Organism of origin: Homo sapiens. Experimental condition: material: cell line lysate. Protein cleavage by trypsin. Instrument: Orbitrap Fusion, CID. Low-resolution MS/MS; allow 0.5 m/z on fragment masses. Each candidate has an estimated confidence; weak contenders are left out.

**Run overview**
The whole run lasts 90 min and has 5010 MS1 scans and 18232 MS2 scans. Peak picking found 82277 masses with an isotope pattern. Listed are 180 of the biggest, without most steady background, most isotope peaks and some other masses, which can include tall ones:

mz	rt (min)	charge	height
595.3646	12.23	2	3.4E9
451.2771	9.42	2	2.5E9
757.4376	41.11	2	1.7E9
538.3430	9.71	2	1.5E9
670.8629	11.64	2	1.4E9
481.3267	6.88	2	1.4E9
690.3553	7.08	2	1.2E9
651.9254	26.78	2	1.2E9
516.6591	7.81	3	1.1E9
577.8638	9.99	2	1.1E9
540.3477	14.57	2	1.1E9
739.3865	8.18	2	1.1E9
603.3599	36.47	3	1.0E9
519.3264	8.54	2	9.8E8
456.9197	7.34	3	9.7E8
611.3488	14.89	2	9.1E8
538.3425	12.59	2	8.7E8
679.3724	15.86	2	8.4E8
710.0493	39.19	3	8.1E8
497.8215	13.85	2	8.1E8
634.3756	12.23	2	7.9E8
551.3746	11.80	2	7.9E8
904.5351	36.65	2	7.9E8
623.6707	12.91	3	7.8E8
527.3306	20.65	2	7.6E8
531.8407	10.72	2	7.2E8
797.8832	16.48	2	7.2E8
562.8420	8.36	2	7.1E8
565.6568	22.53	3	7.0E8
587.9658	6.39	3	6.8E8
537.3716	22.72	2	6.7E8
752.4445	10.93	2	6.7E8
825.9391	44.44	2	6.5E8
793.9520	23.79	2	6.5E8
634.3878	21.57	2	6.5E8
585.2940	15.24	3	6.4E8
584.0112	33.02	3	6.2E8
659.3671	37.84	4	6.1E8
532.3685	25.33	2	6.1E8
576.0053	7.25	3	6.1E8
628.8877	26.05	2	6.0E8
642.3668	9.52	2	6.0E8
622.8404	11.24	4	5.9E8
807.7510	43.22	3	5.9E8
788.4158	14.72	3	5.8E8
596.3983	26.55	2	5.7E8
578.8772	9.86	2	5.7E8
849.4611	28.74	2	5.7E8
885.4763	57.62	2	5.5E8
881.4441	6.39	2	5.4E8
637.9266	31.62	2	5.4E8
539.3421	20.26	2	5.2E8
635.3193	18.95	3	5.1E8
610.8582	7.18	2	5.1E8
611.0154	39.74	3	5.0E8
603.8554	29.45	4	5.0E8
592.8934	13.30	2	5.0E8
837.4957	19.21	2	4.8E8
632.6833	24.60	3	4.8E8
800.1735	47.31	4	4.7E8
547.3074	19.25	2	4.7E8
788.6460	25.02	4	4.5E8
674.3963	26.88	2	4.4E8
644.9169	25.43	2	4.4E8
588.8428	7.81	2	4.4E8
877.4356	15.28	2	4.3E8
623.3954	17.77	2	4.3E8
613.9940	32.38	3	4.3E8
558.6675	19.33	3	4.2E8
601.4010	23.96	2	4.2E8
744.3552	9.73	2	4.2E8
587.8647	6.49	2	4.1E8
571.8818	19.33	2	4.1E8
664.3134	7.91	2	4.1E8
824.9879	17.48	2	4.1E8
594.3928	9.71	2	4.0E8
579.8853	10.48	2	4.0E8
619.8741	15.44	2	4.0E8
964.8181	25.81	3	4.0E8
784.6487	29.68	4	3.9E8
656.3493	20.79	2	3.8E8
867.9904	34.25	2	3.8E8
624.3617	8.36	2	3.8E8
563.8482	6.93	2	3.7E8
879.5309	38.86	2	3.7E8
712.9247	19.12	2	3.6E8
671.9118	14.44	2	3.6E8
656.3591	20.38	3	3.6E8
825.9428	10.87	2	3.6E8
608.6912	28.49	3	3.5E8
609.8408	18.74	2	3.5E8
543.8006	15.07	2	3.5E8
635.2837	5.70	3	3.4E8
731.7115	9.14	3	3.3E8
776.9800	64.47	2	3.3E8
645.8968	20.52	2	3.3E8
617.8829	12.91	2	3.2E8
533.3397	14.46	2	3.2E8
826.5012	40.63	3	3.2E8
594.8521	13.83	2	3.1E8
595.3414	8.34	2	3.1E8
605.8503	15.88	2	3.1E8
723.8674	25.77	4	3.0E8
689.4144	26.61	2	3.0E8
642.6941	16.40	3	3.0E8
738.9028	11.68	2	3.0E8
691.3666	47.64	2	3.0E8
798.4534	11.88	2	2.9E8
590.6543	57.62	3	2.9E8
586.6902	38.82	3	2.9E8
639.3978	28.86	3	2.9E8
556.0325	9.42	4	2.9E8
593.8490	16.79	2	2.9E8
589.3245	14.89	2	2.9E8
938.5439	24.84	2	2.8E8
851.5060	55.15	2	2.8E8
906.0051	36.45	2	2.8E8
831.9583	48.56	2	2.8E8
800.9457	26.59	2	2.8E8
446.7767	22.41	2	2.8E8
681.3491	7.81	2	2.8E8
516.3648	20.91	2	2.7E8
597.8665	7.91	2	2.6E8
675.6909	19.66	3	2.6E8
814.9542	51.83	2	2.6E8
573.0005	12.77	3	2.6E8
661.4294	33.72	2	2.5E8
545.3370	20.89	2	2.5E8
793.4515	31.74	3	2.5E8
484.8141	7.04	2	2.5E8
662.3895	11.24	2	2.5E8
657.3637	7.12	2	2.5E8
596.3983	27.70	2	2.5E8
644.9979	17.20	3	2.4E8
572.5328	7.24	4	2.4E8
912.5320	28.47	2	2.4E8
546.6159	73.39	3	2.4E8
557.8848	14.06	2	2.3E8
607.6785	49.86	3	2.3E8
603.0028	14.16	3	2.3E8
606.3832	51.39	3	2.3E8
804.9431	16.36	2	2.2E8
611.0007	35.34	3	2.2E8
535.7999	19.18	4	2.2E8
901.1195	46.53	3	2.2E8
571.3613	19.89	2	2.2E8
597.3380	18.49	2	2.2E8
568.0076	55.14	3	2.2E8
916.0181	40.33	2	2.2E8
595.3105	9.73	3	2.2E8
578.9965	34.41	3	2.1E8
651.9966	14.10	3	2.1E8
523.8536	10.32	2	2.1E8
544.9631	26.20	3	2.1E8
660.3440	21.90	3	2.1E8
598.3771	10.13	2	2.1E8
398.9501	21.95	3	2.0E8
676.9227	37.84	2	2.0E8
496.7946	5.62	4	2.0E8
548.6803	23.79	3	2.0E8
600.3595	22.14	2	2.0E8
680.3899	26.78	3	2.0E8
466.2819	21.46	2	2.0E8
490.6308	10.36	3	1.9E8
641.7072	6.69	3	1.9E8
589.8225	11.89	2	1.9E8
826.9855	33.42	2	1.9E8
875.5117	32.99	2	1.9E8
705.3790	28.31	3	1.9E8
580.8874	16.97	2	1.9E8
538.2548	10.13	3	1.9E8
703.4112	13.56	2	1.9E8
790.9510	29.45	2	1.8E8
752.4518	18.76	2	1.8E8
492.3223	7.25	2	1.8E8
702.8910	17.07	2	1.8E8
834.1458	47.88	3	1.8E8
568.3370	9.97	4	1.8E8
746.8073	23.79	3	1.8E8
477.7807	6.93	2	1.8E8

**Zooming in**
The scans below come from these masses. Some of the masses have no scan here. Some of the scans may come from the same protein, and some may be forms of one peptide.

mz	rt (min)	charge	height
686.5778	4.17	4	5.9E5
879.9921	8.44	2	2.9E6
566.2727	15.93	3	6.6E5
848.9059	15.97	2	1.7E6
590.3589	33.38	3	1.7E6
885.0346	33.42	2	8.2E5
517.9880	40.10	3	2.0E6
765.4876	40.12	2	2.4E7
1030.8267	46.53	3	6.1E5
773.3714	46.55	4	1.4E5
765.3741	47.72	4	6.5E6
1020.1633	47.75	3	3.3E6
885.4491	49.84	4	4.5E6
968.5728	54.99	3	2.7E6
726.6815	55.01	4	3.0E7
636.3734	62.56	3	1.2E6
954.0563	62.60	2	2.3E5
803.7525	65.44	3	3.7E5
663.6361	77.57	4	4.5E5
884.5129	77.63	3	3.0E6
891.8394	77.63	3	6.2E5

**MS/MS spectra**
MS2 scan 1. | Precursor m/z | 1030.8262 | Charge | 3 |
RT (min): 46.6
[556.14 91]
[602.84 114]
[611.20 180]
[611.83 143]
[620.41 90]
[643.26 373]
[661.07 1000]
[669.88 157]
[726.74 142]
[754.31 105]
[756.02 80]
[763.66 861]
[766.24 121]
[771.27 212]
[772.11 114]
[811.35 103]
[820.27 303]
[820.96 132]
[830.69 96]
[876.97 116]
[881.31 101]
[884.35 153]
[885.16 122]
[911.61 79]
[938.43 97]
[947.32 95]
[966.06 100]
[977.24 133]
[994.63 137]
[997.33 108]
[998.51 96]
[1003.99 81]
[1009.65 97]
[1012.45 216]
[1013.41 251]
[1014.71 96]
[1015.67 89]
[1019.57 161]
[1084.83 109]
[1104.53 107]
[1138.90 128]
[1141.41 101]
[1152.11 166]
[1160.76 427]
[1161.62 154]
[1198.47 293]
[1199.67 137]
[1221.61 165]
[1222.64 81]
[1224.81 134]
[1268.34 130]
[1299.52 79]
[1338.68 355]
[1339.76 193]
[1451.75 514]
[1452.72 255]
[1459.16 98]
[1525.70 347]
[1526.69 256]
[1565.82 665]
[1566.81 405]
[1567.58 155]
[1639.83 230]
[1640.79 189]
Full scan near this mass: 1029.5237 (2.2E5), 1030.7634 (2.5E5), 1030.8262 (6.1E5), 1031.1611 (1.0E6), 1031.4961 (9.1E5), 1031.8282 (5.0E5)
Assigned peaks: y12++ = 763.66; b12 = 1565.82; b11 = 1451.75; b19++ = 1160.76; b12 iso1 = 1566.81; y4 = 643.26; b10 = 1338.68; y12 = 1525.70; y13++ = 820.27; y9 = 1198.47; y12 iso1 = 1526.69; b11 iso1 = 1452.72; y13 = 1639.83; y7 = 1012.45; y5 = 771.27; b10 iso1 = 1339.76; y13 iso1 = 1640.79; b9-H2O = 1221.61; y6 = 884.35; b20++ = 1224.81; y16++ = 977.24; b21++ = 1268.34; y14++ = 876.97; y5 iso1 = 772.11; b18++ = 1104.53; y5-NH3 or y12-H2O++ = 754.31; y8 = 1141.41; b6 = 881.31; b23++ = 1459.16; b7 = 1009.65; b15++ = 947.32; y3 = 556.14; b9-H2O iso1 = 1222.64; y10 = 1299.52
Proposed peptides: {"[+229.1629]-GAFNFDQETVINPETGEQIQSW[+31.9898]YR": 0.85}

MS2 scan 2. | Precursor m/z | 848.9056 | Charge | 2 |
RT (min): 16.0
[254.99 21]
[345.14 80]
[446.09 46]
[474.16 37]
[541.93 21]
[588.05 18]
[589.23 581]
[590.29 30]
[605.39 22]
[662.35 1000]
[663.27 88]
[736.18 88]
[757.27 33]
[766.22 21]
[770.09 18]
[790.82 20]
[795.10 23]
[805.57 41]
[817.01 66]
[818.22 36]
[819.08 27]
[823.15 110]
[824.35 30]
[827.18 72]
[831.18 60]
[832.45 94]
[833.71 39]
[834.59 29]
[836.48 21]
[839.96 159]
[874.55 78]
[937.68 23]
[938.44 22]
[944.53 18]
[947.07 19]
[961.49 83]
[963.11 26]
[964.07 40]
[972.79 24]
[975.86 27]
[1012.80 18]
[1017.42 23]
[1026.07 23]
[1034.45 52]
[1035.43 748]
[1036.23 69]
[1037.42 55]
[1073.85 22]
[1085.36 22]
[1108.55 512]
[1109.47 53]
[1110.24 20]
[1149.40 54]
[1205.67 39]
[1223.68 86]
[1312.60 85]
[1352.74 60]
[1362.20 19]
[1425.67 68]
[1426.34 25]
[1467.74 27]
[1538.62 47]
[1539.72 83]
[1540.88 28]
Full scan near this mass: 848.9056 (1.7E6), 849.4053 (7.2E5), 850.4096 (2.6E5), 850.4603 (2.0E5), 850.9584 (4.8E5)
Assigned peaks: y6 = 662.35; b7 = 1035.43; b3 = 589.23; y10 = 1108.55; prec-H2O++ = 839.96; b5 = 823.15; b4 = 736.18; y6 iso1 = 663.27; y11 = 1223.68; b10 = 1312.60; y9 = 961.49; b1 = 345.14; y8 = 874.55; b7 iso1 = 1036.23; b11 = 1425.67; y12 = 1352.74; b9 = 1149.40; y10 iso1 = 1109.47; a2 = 446.09; y11-H2O = 1205.67; b2 = 474.16; b3 iso1 = 590.29; b5 iso1 = 824.35; b7-H2O = 1017.42; y5 = 605.39; y9-NH3 = 944.53
Proposed peptides: {"[+229.1629]-DEDFSPDGGYIPR": 0.99}

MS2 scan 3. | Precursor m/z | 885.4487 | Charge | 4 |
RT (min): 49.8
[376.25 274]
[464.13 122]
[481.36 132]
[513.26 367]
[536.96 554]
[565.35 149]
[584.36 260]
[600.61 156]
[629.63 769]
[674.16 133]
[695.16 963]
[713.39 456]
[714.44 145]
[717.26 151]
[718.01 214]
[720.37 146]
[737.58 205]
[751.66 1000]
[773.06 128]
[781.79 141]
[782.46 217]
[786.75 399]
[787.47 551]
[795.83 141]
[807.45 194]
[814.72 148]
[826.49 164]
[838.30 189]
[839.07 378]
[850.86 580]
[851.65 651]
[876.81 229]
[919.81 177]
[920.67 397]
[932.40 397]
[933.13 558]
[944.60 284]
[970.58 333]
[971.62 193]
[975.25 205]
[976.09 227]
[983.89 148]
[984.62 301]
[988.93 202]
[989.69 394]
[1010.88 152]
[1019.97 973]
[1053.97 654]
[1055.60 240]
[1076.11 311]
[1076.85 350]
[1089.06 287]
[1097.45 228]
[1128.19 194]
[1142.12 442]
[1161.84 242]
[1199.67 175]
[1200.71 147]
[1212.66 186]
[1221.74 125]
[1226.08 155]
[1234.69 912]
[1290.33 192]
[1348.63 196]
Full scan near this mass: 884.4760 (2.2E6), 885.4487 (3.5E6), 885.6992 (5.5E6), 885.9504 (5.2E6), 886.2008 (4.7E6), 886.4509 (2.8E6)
Assigned peaks: b12++ = 751.66; y16++ = 1019.97; b11++ = 695.16; b10++ = 629.63; b17++ = 1053.97; b14++ = 850.86; b8++ = 536.96; y4 = 713.39; b13++ = 786.75; b15++ = 932.40; y2 = 513.26; y7 = 970.58; y17++ = 1076.11; b7 = 944.60; y1 = 376.25; y3 = 584.36; b8-NH3 or b27+++ = 1055.60; b18++ = 1097.45; b16++ = 988.93; b6 = 807.45; y7 iso1 = 971.62; y9 = 1199.67; y5 = 826.49; y9++ = 600.61; b9++ = 565.35; y15++ = 983.89; y9 iso1 = 1200.71; b5 = 720.37; y4 iso1 = 714.44; y10++ or y16-H2O+++ = 674.16; b2 = 464.13
Proposed peptides: {"[+229.1629]-AYAANSHQGQMLAQYIESFTQGSIEAHK[+229.1629]": 0.99}

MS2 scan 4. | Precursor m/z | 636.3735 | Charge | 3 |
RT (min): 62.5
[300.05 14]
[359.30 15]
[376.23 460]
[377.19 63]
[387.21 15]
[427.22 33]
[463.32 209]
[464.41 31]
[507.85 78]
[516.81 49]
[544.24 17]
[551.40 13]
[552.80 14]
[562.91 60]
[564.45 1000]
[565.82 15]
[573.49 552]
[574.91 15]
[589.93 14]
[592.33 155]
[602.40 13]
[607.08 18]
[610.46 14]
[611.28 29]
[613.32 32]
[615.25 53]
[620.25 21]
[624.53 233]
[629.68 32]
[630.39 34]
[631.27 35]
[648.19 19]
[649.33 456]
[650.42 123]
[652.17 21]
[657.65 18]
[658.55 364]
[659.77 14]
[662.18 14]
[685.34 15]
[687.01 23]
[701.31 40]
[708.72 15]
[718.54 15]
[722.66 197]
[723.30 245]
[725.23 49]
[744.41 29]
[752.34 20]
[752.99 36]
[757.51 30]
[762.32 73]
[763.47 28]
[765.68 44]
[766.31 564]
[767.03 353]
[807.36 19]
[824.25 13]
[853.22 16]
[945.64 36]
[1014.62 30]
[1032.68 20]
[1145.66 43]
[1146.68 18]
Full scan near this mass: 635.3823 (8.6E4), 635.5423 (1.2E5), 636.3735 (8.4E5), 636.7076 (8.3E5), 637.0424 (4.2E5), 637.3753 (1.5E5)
Assigned peaks: b8-H2O++ = 564.45; b12++ or y12++ = 766.31; b8++ = 573.49; y1 = 376.23; y4 = 649.33; b10++ = 658.55; b11++ = 723.30; y10++ = 624.53; y2 = 463.32; y3 = 592.33; y4 iso1 = 650.42; b7-H2O++ = 507.85; y5 = 762.32; b7++ = 516.81; b8 = 1145.66; y4-H2O = 631.27; b7-H2O = 1014.62; y5-H2O = 744.41; y5 iso1 = 763.47; b8 iso1 = 1146.68
Proposed peptides: {"[+229.1629]-FWPATLSILGESK[+229.1629]": 0.99}

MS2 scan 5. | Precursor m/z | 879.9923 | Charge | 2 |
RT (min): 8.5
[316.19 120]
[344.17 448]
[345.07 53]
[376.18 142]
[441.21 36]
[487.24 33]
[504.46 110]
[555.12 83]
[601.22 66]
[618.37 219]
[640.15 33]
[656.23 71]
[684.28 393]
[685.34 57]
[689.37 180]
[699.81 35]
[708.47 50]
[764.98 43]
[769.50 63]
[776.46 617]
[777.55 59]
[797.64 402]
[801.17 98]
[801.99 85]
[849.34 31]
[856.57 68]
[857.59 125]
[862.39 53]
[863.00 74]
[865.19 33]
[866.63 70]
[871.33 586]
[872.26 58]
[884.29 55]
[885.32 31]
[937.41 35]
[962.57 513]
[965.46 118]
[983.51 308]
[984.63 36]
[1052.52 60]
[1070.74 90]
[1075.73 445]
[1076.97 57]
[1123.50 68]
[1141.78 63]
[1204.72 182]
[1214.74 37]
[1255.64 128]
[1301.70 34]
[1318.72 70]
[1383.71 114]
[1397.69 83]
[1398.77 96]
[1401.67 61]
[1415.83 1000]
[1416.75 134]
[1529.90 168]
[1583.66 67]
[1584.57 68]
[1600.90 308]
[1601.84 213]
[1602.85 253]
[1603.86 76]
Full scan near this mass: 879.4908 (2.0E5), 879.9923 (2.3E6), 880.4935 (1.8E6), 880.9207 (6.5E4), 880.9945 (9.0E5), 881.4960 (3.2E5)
Assigned peaks: y11 = 1415.83; y5 = 776.46; prec-H2O++ = 871.33; y7 = 962.57; b1 = 344.17; y8 = 1075.73; b5 = 797.64; b4 = 684.28; b7 = 983.51; y3 = 618.37; y9 = 1204.72; y4 = 689.37; y1 = 376.18; y11 iso1 = 1416.75; b10 = 1255.64; y6-H2O = 857.59; a1 = 316.19; b7-H2O = 965.46; b11 = 1383.71; y2 = 504.46; y11-NH3 = 1398.77; b8 = 1070.74; y11-H2O = 1397.69; b3 = 555.12; y10 = 1318.72; b9-H2O = 1123.50; a6 = 856.57; a5 = 769.50; b9 = 1141.78; b8-H2O = 1052.52; y5 iso1 = 777.55; b4 iso1 = 685.34; y11++ = 708.47; b7 iso1 = 984.63; b2 = 441.21; y10-NH3 = 1301.70; y2-NH3 = 487.24
Proposed peptides: {"[+229.1629]-NPNELSVSANQK[+229.1629]": 0.99}

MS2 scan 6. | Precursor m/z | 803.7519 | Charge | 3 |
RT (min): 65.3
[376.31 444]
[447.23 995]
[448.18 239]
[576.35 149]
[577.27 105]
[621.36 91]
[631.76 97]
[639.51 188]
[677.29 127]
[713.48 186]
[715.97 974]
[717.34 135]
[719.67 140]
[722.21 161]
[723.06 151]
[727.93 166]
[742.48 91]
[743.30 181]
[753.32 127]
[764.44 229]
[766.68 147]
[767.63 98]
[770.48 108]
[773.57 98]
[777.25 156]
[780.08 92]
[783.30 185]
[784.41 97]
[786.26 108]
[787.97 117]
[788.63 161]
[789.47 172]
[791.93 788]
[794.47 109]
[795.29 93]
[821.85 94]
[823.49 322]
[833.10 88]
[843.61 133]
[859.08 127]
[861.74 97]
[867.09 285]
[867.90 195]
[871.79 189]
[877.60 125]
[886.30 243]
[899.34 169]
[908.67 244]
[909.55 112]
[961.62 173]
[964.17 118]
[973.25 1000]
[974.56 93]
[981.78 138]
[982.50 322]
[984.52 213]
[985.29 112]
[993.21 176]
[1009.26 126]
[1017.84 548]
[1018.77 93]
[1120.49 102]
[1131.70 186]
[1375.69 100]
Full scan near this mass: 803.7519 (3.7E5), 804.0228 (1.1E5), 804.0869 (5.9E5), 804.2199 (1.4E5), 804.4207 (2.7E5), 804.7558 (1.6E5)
Assigned peaks: b18-H2O++ = 973.25; y2 = 447.23; b19++ = 1017.84; y1 = 376.31; b15++ = 823.49; b16++ = 867.09; b17-H2O++ = 908.67; y14++ = 886.30; y2 iso1 = 448.18; y5 = 764.44; b9 = 984.52; b6 = 639.51; y11++ = 713.48; b10 = 1131.70; y16++ = 993.21; y3 = 576.35; y4 = 677.29; y6 = 877.60; b7 = 770.48; b6-H2O = 621.36
Proposed peptides: {"DIPVTIMDVFDQSALSTEAK[+229.1629]": 0.99}

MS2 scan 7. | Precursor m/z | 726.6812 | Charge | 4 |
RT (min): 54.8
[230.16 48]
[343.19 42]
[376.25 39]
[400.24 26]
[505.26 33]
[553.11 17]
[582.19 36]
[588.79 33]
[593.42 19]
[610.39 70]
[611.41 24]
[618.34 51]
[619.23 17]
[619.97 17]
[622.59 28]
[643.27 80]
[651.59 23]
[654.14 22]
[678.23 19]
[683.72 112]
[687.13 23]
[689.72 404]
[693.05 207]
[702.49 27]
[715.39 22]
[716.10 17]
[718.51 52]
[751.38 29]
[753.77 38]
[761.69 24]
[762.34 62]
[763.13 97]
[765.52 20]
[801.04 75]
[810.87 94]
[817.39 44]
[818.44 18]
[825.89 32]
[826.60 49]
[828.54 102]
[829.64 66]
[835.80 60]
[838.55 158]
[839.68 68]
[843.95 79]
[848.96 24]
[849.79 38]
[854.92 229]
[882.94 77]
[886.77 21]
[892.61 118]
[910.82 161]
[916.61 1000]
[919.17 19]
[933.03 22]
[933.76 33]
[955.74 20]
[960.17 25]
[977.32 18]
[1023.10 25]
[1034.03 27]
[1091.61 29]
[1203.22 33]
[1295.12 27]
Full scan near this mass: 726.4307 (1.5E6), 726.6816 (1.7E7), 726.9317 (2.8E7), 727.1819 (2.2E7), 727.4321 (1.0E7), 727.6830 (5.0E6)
Assigned peaks: y14+++ = 689.72; y19+++ = 854.92; b6 = 838.55; y14-H2O+++ or y14-NH3+++ = 683.72; y5 = 828.54; b13++ = 810.87; b4 = 610.39; b6 iso1 = 839.68; y5 iso1 = 829.64; y8++ = 718.51; b1 = 343.19; y1 = 376.25; y2 = 505.26; y10++ = 825.89; b2 = 400.24; b4 iso1 = 611.41; y12++ = 933.03
Proposed peptides: {"[+229.1629]-IGPILDNSTLQSEVK[+229.1629]PILEK[+229.1629] + a sodium ion in place of a proton (+21.982 Da) (site open)": 0.90}

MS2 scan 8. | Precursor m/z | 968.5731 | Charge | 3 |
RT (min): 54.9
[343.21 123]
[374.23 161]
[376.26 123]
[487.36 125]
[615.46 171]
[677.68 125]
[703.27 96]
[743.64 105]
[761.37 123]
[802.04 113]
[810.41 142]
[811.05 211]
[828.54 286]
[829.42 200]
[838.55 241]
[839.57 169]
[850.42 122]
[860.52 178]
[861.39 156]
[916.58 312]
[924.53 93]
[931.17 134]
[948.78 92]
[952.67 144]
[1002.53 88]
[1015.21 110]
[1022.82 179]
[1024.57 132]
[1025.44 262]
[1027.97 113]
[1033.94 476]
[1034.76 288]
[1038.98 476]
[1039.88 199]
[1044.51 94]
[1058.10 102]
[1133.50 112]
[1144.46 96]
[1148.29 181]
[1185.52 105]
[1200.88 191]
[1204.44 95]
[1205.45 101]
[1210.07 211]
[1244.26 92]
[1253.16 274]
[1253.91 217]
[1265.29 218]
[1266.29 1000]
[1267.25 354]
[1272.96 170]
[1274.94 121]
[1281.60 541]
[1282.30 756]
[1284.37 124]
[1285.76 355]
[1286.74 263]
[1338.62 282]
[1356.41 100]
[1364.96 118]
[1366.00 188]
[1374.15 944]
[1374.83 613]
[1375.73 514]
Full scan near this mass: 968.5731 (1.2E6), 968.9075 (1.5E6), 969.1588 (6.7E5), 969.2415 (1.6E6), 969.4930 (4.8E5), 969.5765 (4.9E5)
Same neutral mass as scan 7, at another charge and at about the same time. Shared peaks include that scan's b1, b6, y1 and y5.
Assigned peaks: y19++ = 1281.60; y14++ = 1033.94; b15++ = 1038.98; y5 = 828.54; y18++ = 1253.16; b6 = 838.55; b10 = 1253.91; b7 = 952.67; y2-H2O = 487.36; b1 = 343.21; y1 = 376.26; y17++ = 1204.44
Proposed peptides: {"[+229.1629]-IGPILDNSTLQSEVK[+229.1629]PILEK[+229.1629] and a sodium ion in place of a proton (+21.982 Da), position not fixed by the fragments": 0.90}

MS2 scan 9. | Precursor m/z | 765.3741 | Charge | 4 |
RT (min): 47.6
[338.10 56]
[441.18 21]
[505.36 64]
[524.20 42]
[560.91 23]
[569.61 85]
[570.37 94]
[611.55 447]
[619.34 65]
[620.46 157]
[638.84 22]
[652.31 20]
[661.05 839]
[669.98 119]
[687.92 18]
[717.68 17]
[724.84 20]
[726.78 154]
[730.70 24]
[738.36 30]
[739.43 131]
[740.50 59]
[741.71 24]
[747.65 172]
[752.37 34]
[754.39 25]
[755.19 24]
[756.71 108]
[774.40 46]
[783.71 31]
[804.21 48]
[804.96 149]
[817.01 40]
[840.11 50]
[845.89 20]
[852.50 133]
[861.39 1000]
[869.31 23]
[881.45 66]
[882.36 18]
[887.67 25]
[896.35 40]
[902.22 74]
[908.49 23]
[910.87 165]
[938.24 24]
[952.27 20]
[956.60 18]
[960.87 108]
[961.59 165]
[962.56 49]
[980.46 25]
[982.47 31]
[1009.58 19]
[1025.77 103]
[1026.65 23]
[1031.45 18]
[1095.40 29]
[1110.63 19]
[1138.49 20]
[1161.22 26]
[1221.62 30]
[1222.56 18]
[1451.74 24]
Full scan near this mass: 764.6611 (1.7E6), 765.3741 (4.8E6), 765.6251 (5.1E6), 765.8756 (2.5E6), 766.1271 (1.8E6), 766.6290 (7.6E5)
Relative to scan 1, this peptide measures about 31.99 Da lighter. Shared peaks include scan 1's b6, b7 and b11. Moved by the same mass, divided by the ion's charge: that scan's y3 to 524.20, y5 to 739.43, y6 to 852.50, y7 to 980.46, y12++ to 747.65.
Assigned peaks: y14++ = 861.39; b10-H2O++ = 661.05; y4 or b9-H2O++ = 611.55; y12++ = 747.65; y15++ = 910.87; b9++ = 620.46; y6 = 852.50; y5 = 739.43; b10++ = 669.98; y16++ = 960.87; y17++ = 1025.77; b6 = 881.45; b4 = 619.34; b3 = 505.36; y5 iso1 = 740.50; y2 = 338.10; b12-H2O++ = 774.40; y3 = 524.20; b9-H2O = 1221.62; b14-H2O++ = 887.67; y7 = 980.46; b11 = 1451.74; b7 = 1009.58; b6 iso1 = 882.36; b9-H2O iso1 = 1222.56
Proposed peptides: {"[+229.1629]-GAFNFDQETVINPETGEQIQSWYR": 0.99}

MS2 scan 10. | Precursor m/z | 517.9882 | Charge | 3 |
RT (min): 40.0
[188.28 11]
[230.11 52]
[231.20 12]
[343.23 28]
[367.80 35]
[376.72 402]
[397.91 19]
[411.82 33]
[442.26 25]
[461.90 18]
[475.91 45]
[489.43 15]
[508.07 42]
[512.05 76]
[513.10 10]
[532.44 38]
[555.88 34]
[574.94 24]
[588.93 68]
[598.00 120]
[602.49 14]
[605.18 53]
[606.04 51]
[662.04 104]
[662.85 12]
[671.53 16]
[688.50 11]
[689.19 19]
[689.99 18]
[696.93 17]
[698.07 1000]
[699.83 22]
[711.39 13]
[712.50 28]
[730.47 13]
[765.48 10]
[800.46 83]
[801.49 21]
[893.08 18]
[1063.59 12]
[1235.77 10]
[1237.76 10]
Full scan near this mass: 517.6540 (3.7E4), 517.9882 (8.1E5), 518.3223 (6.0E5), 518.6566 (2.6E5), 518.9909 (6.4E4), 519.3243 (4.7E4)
Assigned peaks: b9++ = 588.93; y9++ = 605.18; b7++ = 475.91; b8++ = 532.44; y8++ = 555.88; b6++ = 411.82; b1 = 343.23; y4-H2O = 712.50; b2 = 442.26; b8 = 1063.59
Proposed peptides: {"[+229.1629]-LVASAEQLLK[+229.1629] with a sodium ion in place of a proton (+21.982 Da) (unlocalised)": 0.90}

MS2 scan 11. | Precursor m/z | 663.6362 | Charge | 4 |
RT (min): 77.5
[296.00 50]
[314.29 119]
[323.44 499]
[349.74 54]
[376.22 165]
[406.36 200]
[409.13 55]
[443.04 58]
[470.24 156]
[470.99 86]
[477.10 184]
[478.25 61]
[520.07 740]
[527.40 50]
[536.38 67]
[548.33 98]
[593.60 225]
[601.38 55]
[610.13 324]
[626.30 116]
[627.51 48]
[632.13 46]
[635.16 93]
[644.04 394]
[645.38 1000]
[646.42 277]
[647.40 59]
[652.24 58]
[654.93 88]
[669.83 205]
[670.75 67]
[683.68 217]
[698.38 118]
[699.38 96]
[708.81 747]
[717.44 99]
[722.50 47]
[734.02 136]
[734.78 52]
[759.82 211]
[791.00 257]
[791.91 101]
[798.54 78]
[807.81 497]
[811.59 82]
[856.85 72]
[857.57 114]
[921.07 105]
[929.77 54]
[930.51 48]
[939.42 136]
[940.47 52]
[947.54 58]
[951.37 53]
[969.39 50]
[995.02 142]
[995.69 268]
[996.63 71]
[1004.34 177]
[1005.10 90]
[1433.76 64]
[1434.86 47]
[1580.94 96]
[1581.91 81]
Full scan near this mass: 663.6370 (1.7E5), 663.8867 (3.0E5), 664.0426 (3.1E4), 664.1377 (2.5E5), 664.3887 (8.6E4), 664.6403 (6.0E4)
Assigned peaks: y4 = 645.38; b10-H2O++ or b10-NH3++ = 708.81; b7++ = 520.07; y4++ = 323.44; y12++ = 807.81; b9++ = 644.04; y9++ = 610.13; y4 iso1 = 646.42; b11++ = 791.00; y10++ = 683.68; b5++ = 406.36; b15++ = 1004.34; y1 = 376.22; b6++ = 470.24; b15-H2O++ = 995.02; b6 = 939.42; y11++ = 734.02; b4 = 698.38; y14++ = 921.07; b10++ = 717.44; y3 = 548.33; b11 = 1580.94; b5 = 811.59; b11 iso1 = 1581.91; y12-H2O++ = 798.54; y13++ = 856.85; y8++ = 536.38; b10 = 1433.76; b14++ = 947.54; b4++ = 349.74; b6 iso1 = 940.47; b10 iso1 = 1434.86
Proposed peptides: {"[+229.1629]-VLQQLQVFTFFPESLPATK[+229.1629]": 0.99}

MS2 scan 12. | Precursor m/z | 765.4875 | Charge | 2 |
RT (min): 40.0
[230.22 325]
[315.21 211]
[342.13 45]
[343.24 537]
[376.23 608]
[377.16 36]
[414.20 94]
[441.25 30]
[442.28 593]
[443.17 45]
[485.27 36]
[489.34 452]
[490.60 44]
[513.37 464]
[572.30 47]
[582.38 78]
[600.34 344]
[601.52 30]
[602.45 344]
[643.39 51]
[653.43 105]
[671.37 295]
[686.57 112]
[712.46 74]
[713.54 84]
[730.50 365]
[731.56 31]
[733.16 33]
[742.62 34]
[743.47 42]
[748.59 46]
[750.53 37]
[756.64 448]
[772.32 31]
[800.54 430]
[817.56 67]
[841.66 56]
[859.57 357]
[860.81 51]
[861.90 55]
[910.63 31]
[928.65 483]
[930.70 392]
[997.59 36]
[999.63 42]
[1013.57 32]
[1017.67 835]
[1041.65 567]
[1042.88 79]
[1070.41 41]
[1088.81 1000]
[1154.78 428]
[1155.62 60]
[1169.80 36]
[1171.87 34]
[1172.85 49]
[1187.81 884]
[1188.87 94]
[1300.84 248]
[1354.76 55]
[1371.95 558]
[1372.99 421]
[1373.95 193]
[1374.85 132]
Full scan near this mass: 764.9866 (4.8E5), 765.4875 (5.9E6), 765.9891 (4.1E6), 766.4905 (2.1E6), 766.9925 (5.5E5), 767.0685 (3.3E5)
Compared with scan 10, the neutral mass is about 21.98 Da lighter. Shared peaks include that scan's b1 and b2. Moved by the same mass: scan 10's b8 to 1041.65.
Assigned peaks: y8 = 1088.81; y9 = 1187.81; y7 = 1017.67; y1 = 376.23; b2 = 442.28; b8 = 1041.65; b1 = 343.24; b7 = 928.65; b3 = 513.37; y2 = 489.34; prec-H2O++ = 756.64; b6 = 800.54; b9 = 1154.78; y6 = 930.70; y4 = 730.50; y5 = 859.57; b4 = 600.34; y3 = 602.45; b5 = 671.37; a1 = 315.21; b5-H2O = 653.43; y9 iso1 = 1188.87; a2 = 414.20; y4-NH3 = 713.54; b4-H2O = 582.38; y4-H2O = 712.46; b9 iso1 = 1155.62; y5-H2O = 841.66; a5 = 643.39; a4 = 572.30; b2 iso1 = 443.17; y7-H2O = 999.63; a3 = 485.27; y9-H2O = 1169.80; y1 iso1 = 377.16; a8 = 1013.57; b7-H2O = 910.63; y4 iso1 = 731.56; b4 iso1 = 601.52
Proposed peptides: {"[+229.1629]-LVASAEQLLK[+229.1629]": 0.99}

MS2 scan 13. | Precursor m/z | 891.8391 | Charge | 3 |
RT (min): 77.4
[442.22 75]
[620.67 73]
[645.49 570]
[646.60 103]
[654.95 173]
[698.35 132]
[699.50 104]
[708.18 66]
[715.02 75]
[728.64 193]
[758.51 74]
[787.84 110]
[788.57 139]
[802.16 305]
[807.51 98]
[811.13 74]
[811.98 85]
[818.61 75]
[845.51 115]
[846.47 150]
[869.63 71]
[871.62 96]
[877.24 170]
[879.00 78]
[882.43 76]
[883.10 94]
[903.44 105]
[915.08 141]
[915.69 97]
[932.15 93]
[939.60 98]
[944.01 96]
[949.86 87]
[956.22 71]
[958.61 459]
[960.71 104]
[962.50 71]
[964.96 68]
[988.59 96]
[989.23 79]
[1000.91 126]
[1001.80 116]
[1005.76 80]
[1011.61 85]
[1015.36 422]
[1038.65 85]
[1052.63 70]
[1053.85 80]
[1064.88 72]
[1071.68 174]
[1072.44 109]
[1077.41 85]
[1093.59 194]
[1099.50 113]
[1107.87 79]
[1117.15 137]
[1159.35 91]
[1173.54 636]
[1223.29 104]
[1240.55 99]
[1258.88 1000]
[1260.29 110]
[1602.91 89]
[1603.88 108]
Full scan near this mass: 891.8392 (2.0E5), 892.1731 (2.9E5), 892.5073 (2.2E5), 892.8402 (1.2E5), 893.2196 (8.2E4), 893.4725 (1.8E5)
Compared with scan 11, the neutral mass is about 21.98 Da heavier. Recurring here: scan 11's b4, b6 and y4. Moved by the same mass, divided by the ion's charge: scan 11's b14++ to 958.61, b15++ to 1015.36, y9++ to 620.67, y12++ to 818.61, y14++ to 932.15.
Assigned peaks: y18++ = 1173.54; y4 = 645.49; b14++ = 958.61; b15++ = 1015.36; y8 = 1093.59; b13++ = 915.08; b4 = 698.35; y6 = 845.51; b17++ = 1099.50; y4 iso1 = 646.60; y9 = 1240.55; b6 = 939.60; y15++ = 988.59; y14++ = 932.15; b7 = 1038.65; y12++ = 818.61; b2 = 442.22; y5 = 758.51; y9++ = 620.67; y16++ = 1052.63
Proposed peptides: {"[+229.1629]-VLQQLQVFTFFPESLPATK[+229.1629] plus a sodium ion in place of a proton (+21.982 Da), site not determined": 0.90}

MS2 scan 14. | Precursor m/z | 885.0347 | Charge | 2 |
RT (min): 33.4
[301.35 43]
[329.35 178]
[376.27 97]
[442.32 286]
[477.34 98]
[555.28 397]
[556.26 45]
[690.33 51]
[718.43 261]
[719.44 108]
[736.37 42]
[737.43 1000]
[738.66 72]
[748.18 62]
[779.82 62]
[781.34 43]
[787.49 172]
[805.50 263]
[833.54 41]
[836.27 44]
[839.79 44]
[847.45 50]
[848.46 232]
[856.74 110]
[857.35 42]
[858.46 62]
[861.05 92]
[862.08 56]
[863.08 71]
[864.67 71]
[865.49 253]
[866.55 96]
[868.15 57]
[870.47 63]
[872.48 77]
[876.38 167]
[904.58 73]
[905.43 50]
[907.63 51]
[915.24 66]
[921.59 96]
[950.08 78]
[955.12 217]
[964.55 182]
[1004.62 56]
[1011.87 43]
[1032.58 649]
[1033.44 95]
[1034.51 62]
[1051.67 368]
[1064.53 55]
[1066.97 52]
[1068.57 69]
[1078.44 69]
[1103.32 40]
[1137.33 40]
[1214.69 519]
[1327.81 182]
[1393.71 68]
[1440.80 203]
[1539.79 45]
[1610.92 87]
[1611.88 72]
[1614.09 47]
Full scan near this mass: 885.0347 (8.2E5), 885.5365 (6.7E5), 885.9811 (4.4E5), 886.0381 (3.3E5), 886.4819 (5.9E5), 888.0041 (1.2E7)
Assigned peaks: y4 = 737.43; b7 = 1032.58; y8 = 1214.69; b3 = 555.28; y7 = 1051.67; b2 = 442.32; b5 = 805.50; b4 = 718.43; y5 = 865.49; y5-NH3 = 848.46; y10 = 1440.80; y9 = 1327.81; y6 = 964.55; b1 = 329.35; b5-H2O = 787.49; y2 = 477.34; y1 = 376.27; y5 iso1 = 866.55; b7 iso1 = 1033.44; b6 = 904.58; b10 = 1393.71; a7 = 1004.62; b6 iso1 = 905.43; y5-H2O = 847.45; b3 iso1 = 556.26; a1 = 301.35
Proposed peptides: {"[+229.1629]-VLIYSVQPYTK[+229.1629]": 0.99}

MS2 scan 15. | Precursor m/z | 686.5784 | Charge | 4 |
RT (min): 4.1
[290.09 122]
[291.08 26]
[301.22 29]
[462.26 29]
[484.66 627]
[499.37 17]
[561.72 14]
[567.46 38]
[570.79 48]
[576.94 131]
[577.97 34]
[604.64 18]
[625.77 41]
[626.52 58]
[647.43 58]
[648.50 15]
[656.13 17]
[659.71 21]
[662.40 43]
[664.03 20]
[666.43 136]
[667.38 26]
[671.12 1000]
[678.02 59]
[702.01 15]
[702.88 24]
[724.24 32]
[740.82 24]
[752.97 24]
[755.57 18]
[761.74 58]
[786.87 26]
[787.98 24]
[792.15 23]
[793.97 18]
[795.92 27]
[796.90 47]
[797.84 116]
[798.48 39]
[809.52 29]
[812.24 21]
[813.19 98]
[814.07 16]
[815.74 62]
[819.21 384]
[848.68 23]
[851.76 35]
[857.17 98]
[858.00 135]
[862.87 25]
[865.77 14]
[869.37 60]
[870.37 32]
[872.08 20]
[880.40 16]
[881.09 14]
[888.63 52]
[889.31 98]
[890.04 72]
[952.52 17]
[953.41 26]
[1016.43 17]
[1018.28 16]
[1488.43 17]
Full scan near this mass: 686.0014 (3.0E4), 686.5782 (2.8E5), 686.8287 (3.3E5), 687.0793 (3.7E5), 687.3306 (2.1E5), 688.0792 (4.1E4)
Assigned peaks: b10++ = 671.12; b14++ = 890.04; b3 = 567.46; b2-H2O = 462.26; b12++ = 795.92; b12-H2O++ = 786.87
Proposed peptides: {"[+229.1629]-SYSWGM[+15.9949]AVNVYSTSITQETMSR": 0.55}

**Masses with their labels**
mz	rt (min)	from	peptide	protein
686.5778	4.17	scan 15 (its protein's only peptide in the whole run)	[+229.1629]-SYSWGM[+15.9949]AVNVYSTSITQETMSR (uncertain)	MAPRE2, if the peptide is right (rests on one peptide)
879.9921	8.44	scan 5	[+229.1629]-NPNELSVSANQK[+229.1629]	DNMBP
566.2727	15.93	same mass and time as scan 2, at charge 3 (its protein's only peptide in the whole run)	[+229.1629]-DEDFSPDGGYIPR	TXNDC12 (rests on one peptide)
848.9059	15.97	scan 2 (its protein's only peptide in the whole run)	[+229.1629]-DEDFSPDGGYIPR	TXNDC12 (rests on one peptide)
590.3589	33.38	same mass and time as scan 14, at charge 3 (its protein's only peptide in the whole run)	[+229.1629]-VLIYSVQPYTK[+229.1629]	STAT2 (rests on one peptide)
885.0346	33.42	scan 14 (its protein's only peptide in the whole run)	[+229.1629]-VLIYSVQPYTK[+229.1629]	STAT2 (rests on one peptide)
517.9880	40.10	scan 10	[+229.1629]-LVASAEQLLK[+229.1629] with a sodium ion in place of a proton (+21.982 Da) (unlocalised)	DPP3
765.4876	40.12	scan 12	[+229.1629]-LVASAEQLLK[+229.1629]	DPP3
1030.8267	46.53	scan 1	[+229.1629]-GAFNFDQETVINPETGEQIQSW[+31.9898]YR	DPP3
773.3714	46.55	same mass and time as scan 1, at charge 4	[+229.1629]-GAFNFDQETVINPETGEQIQSW[+31.9898]YR	DPP3
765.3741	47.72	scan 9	[+229.1629]-GAFNFDQETVINPETGEQIQSWYR	DPP3
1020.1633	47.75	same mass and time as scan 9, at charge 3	[+229.1629]-GAFNFDQETVINPETGEQIQSWYR	DPP3
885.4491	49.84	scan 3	[+229.1629]-AYAANSHQGQMLAQYIESFTQGSIEAHK[+229.1629]	DPP3
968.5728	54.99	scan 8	[+229.1629]-IGPILDNSTLQSEVK[+229.1629]PILEK[+229.1629] + a sodium ion in place of a proton (+21.982 Da) (site open)	PPP2R1A
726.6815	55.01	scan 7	[+229.1629]-IGPILDNSTLQSEVK[+229.1629]PILEK[+229.1629] with a sodium ion in place of a proton (+21.982 Da); the site is not settled	PPP2R1A
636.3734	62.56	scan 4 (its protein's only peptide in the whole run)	[+229.1629]-FWPATLSILGESK[+229.1629]	ALS2 (rests on one peptide)
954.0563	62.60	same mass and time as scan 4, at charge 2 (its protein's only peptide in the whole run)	[+229.1629]-FWPATLSILGESK[+229.1629]	ALS2 (rests on one peptide)
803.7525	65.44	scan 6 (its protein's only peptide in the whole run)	DIPVTIMDVFDQSALSTEAK[+229.1629]	SPG21 (rests on one peptide)
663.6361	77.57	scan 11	[+229.1629]-VLQQLQVFTFFPESLPATK[+229.1629]	DNMBP
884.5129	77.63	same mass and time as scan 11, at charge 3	[+229.1629]-VLQQLQVFTFFPESLPATK[+229.1629]	DNMBP
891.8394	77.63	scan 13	[+229.1629]-VLQQLQVFTFFPESLPATK[+229.1629] and a sodium ion in place of a proton (+21.982 Da), position not fixed by the fragments	DNMBP

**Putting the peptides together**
- Scans 1, 3, 9, 10 and 12: 3 peptides of Dipeptidyl peptidase 3 (DPP3, Q9NY33). These scans cover residues 267-294, 346-355 and 467-490 of its 737 residues.
- Scans 5, 11 and 13: 2 peptides of Dynamin-binding protein (DNMBP, Q6XZF7). These scans cover residues 1228-1246 and 1528-1539 of its 1577 residues.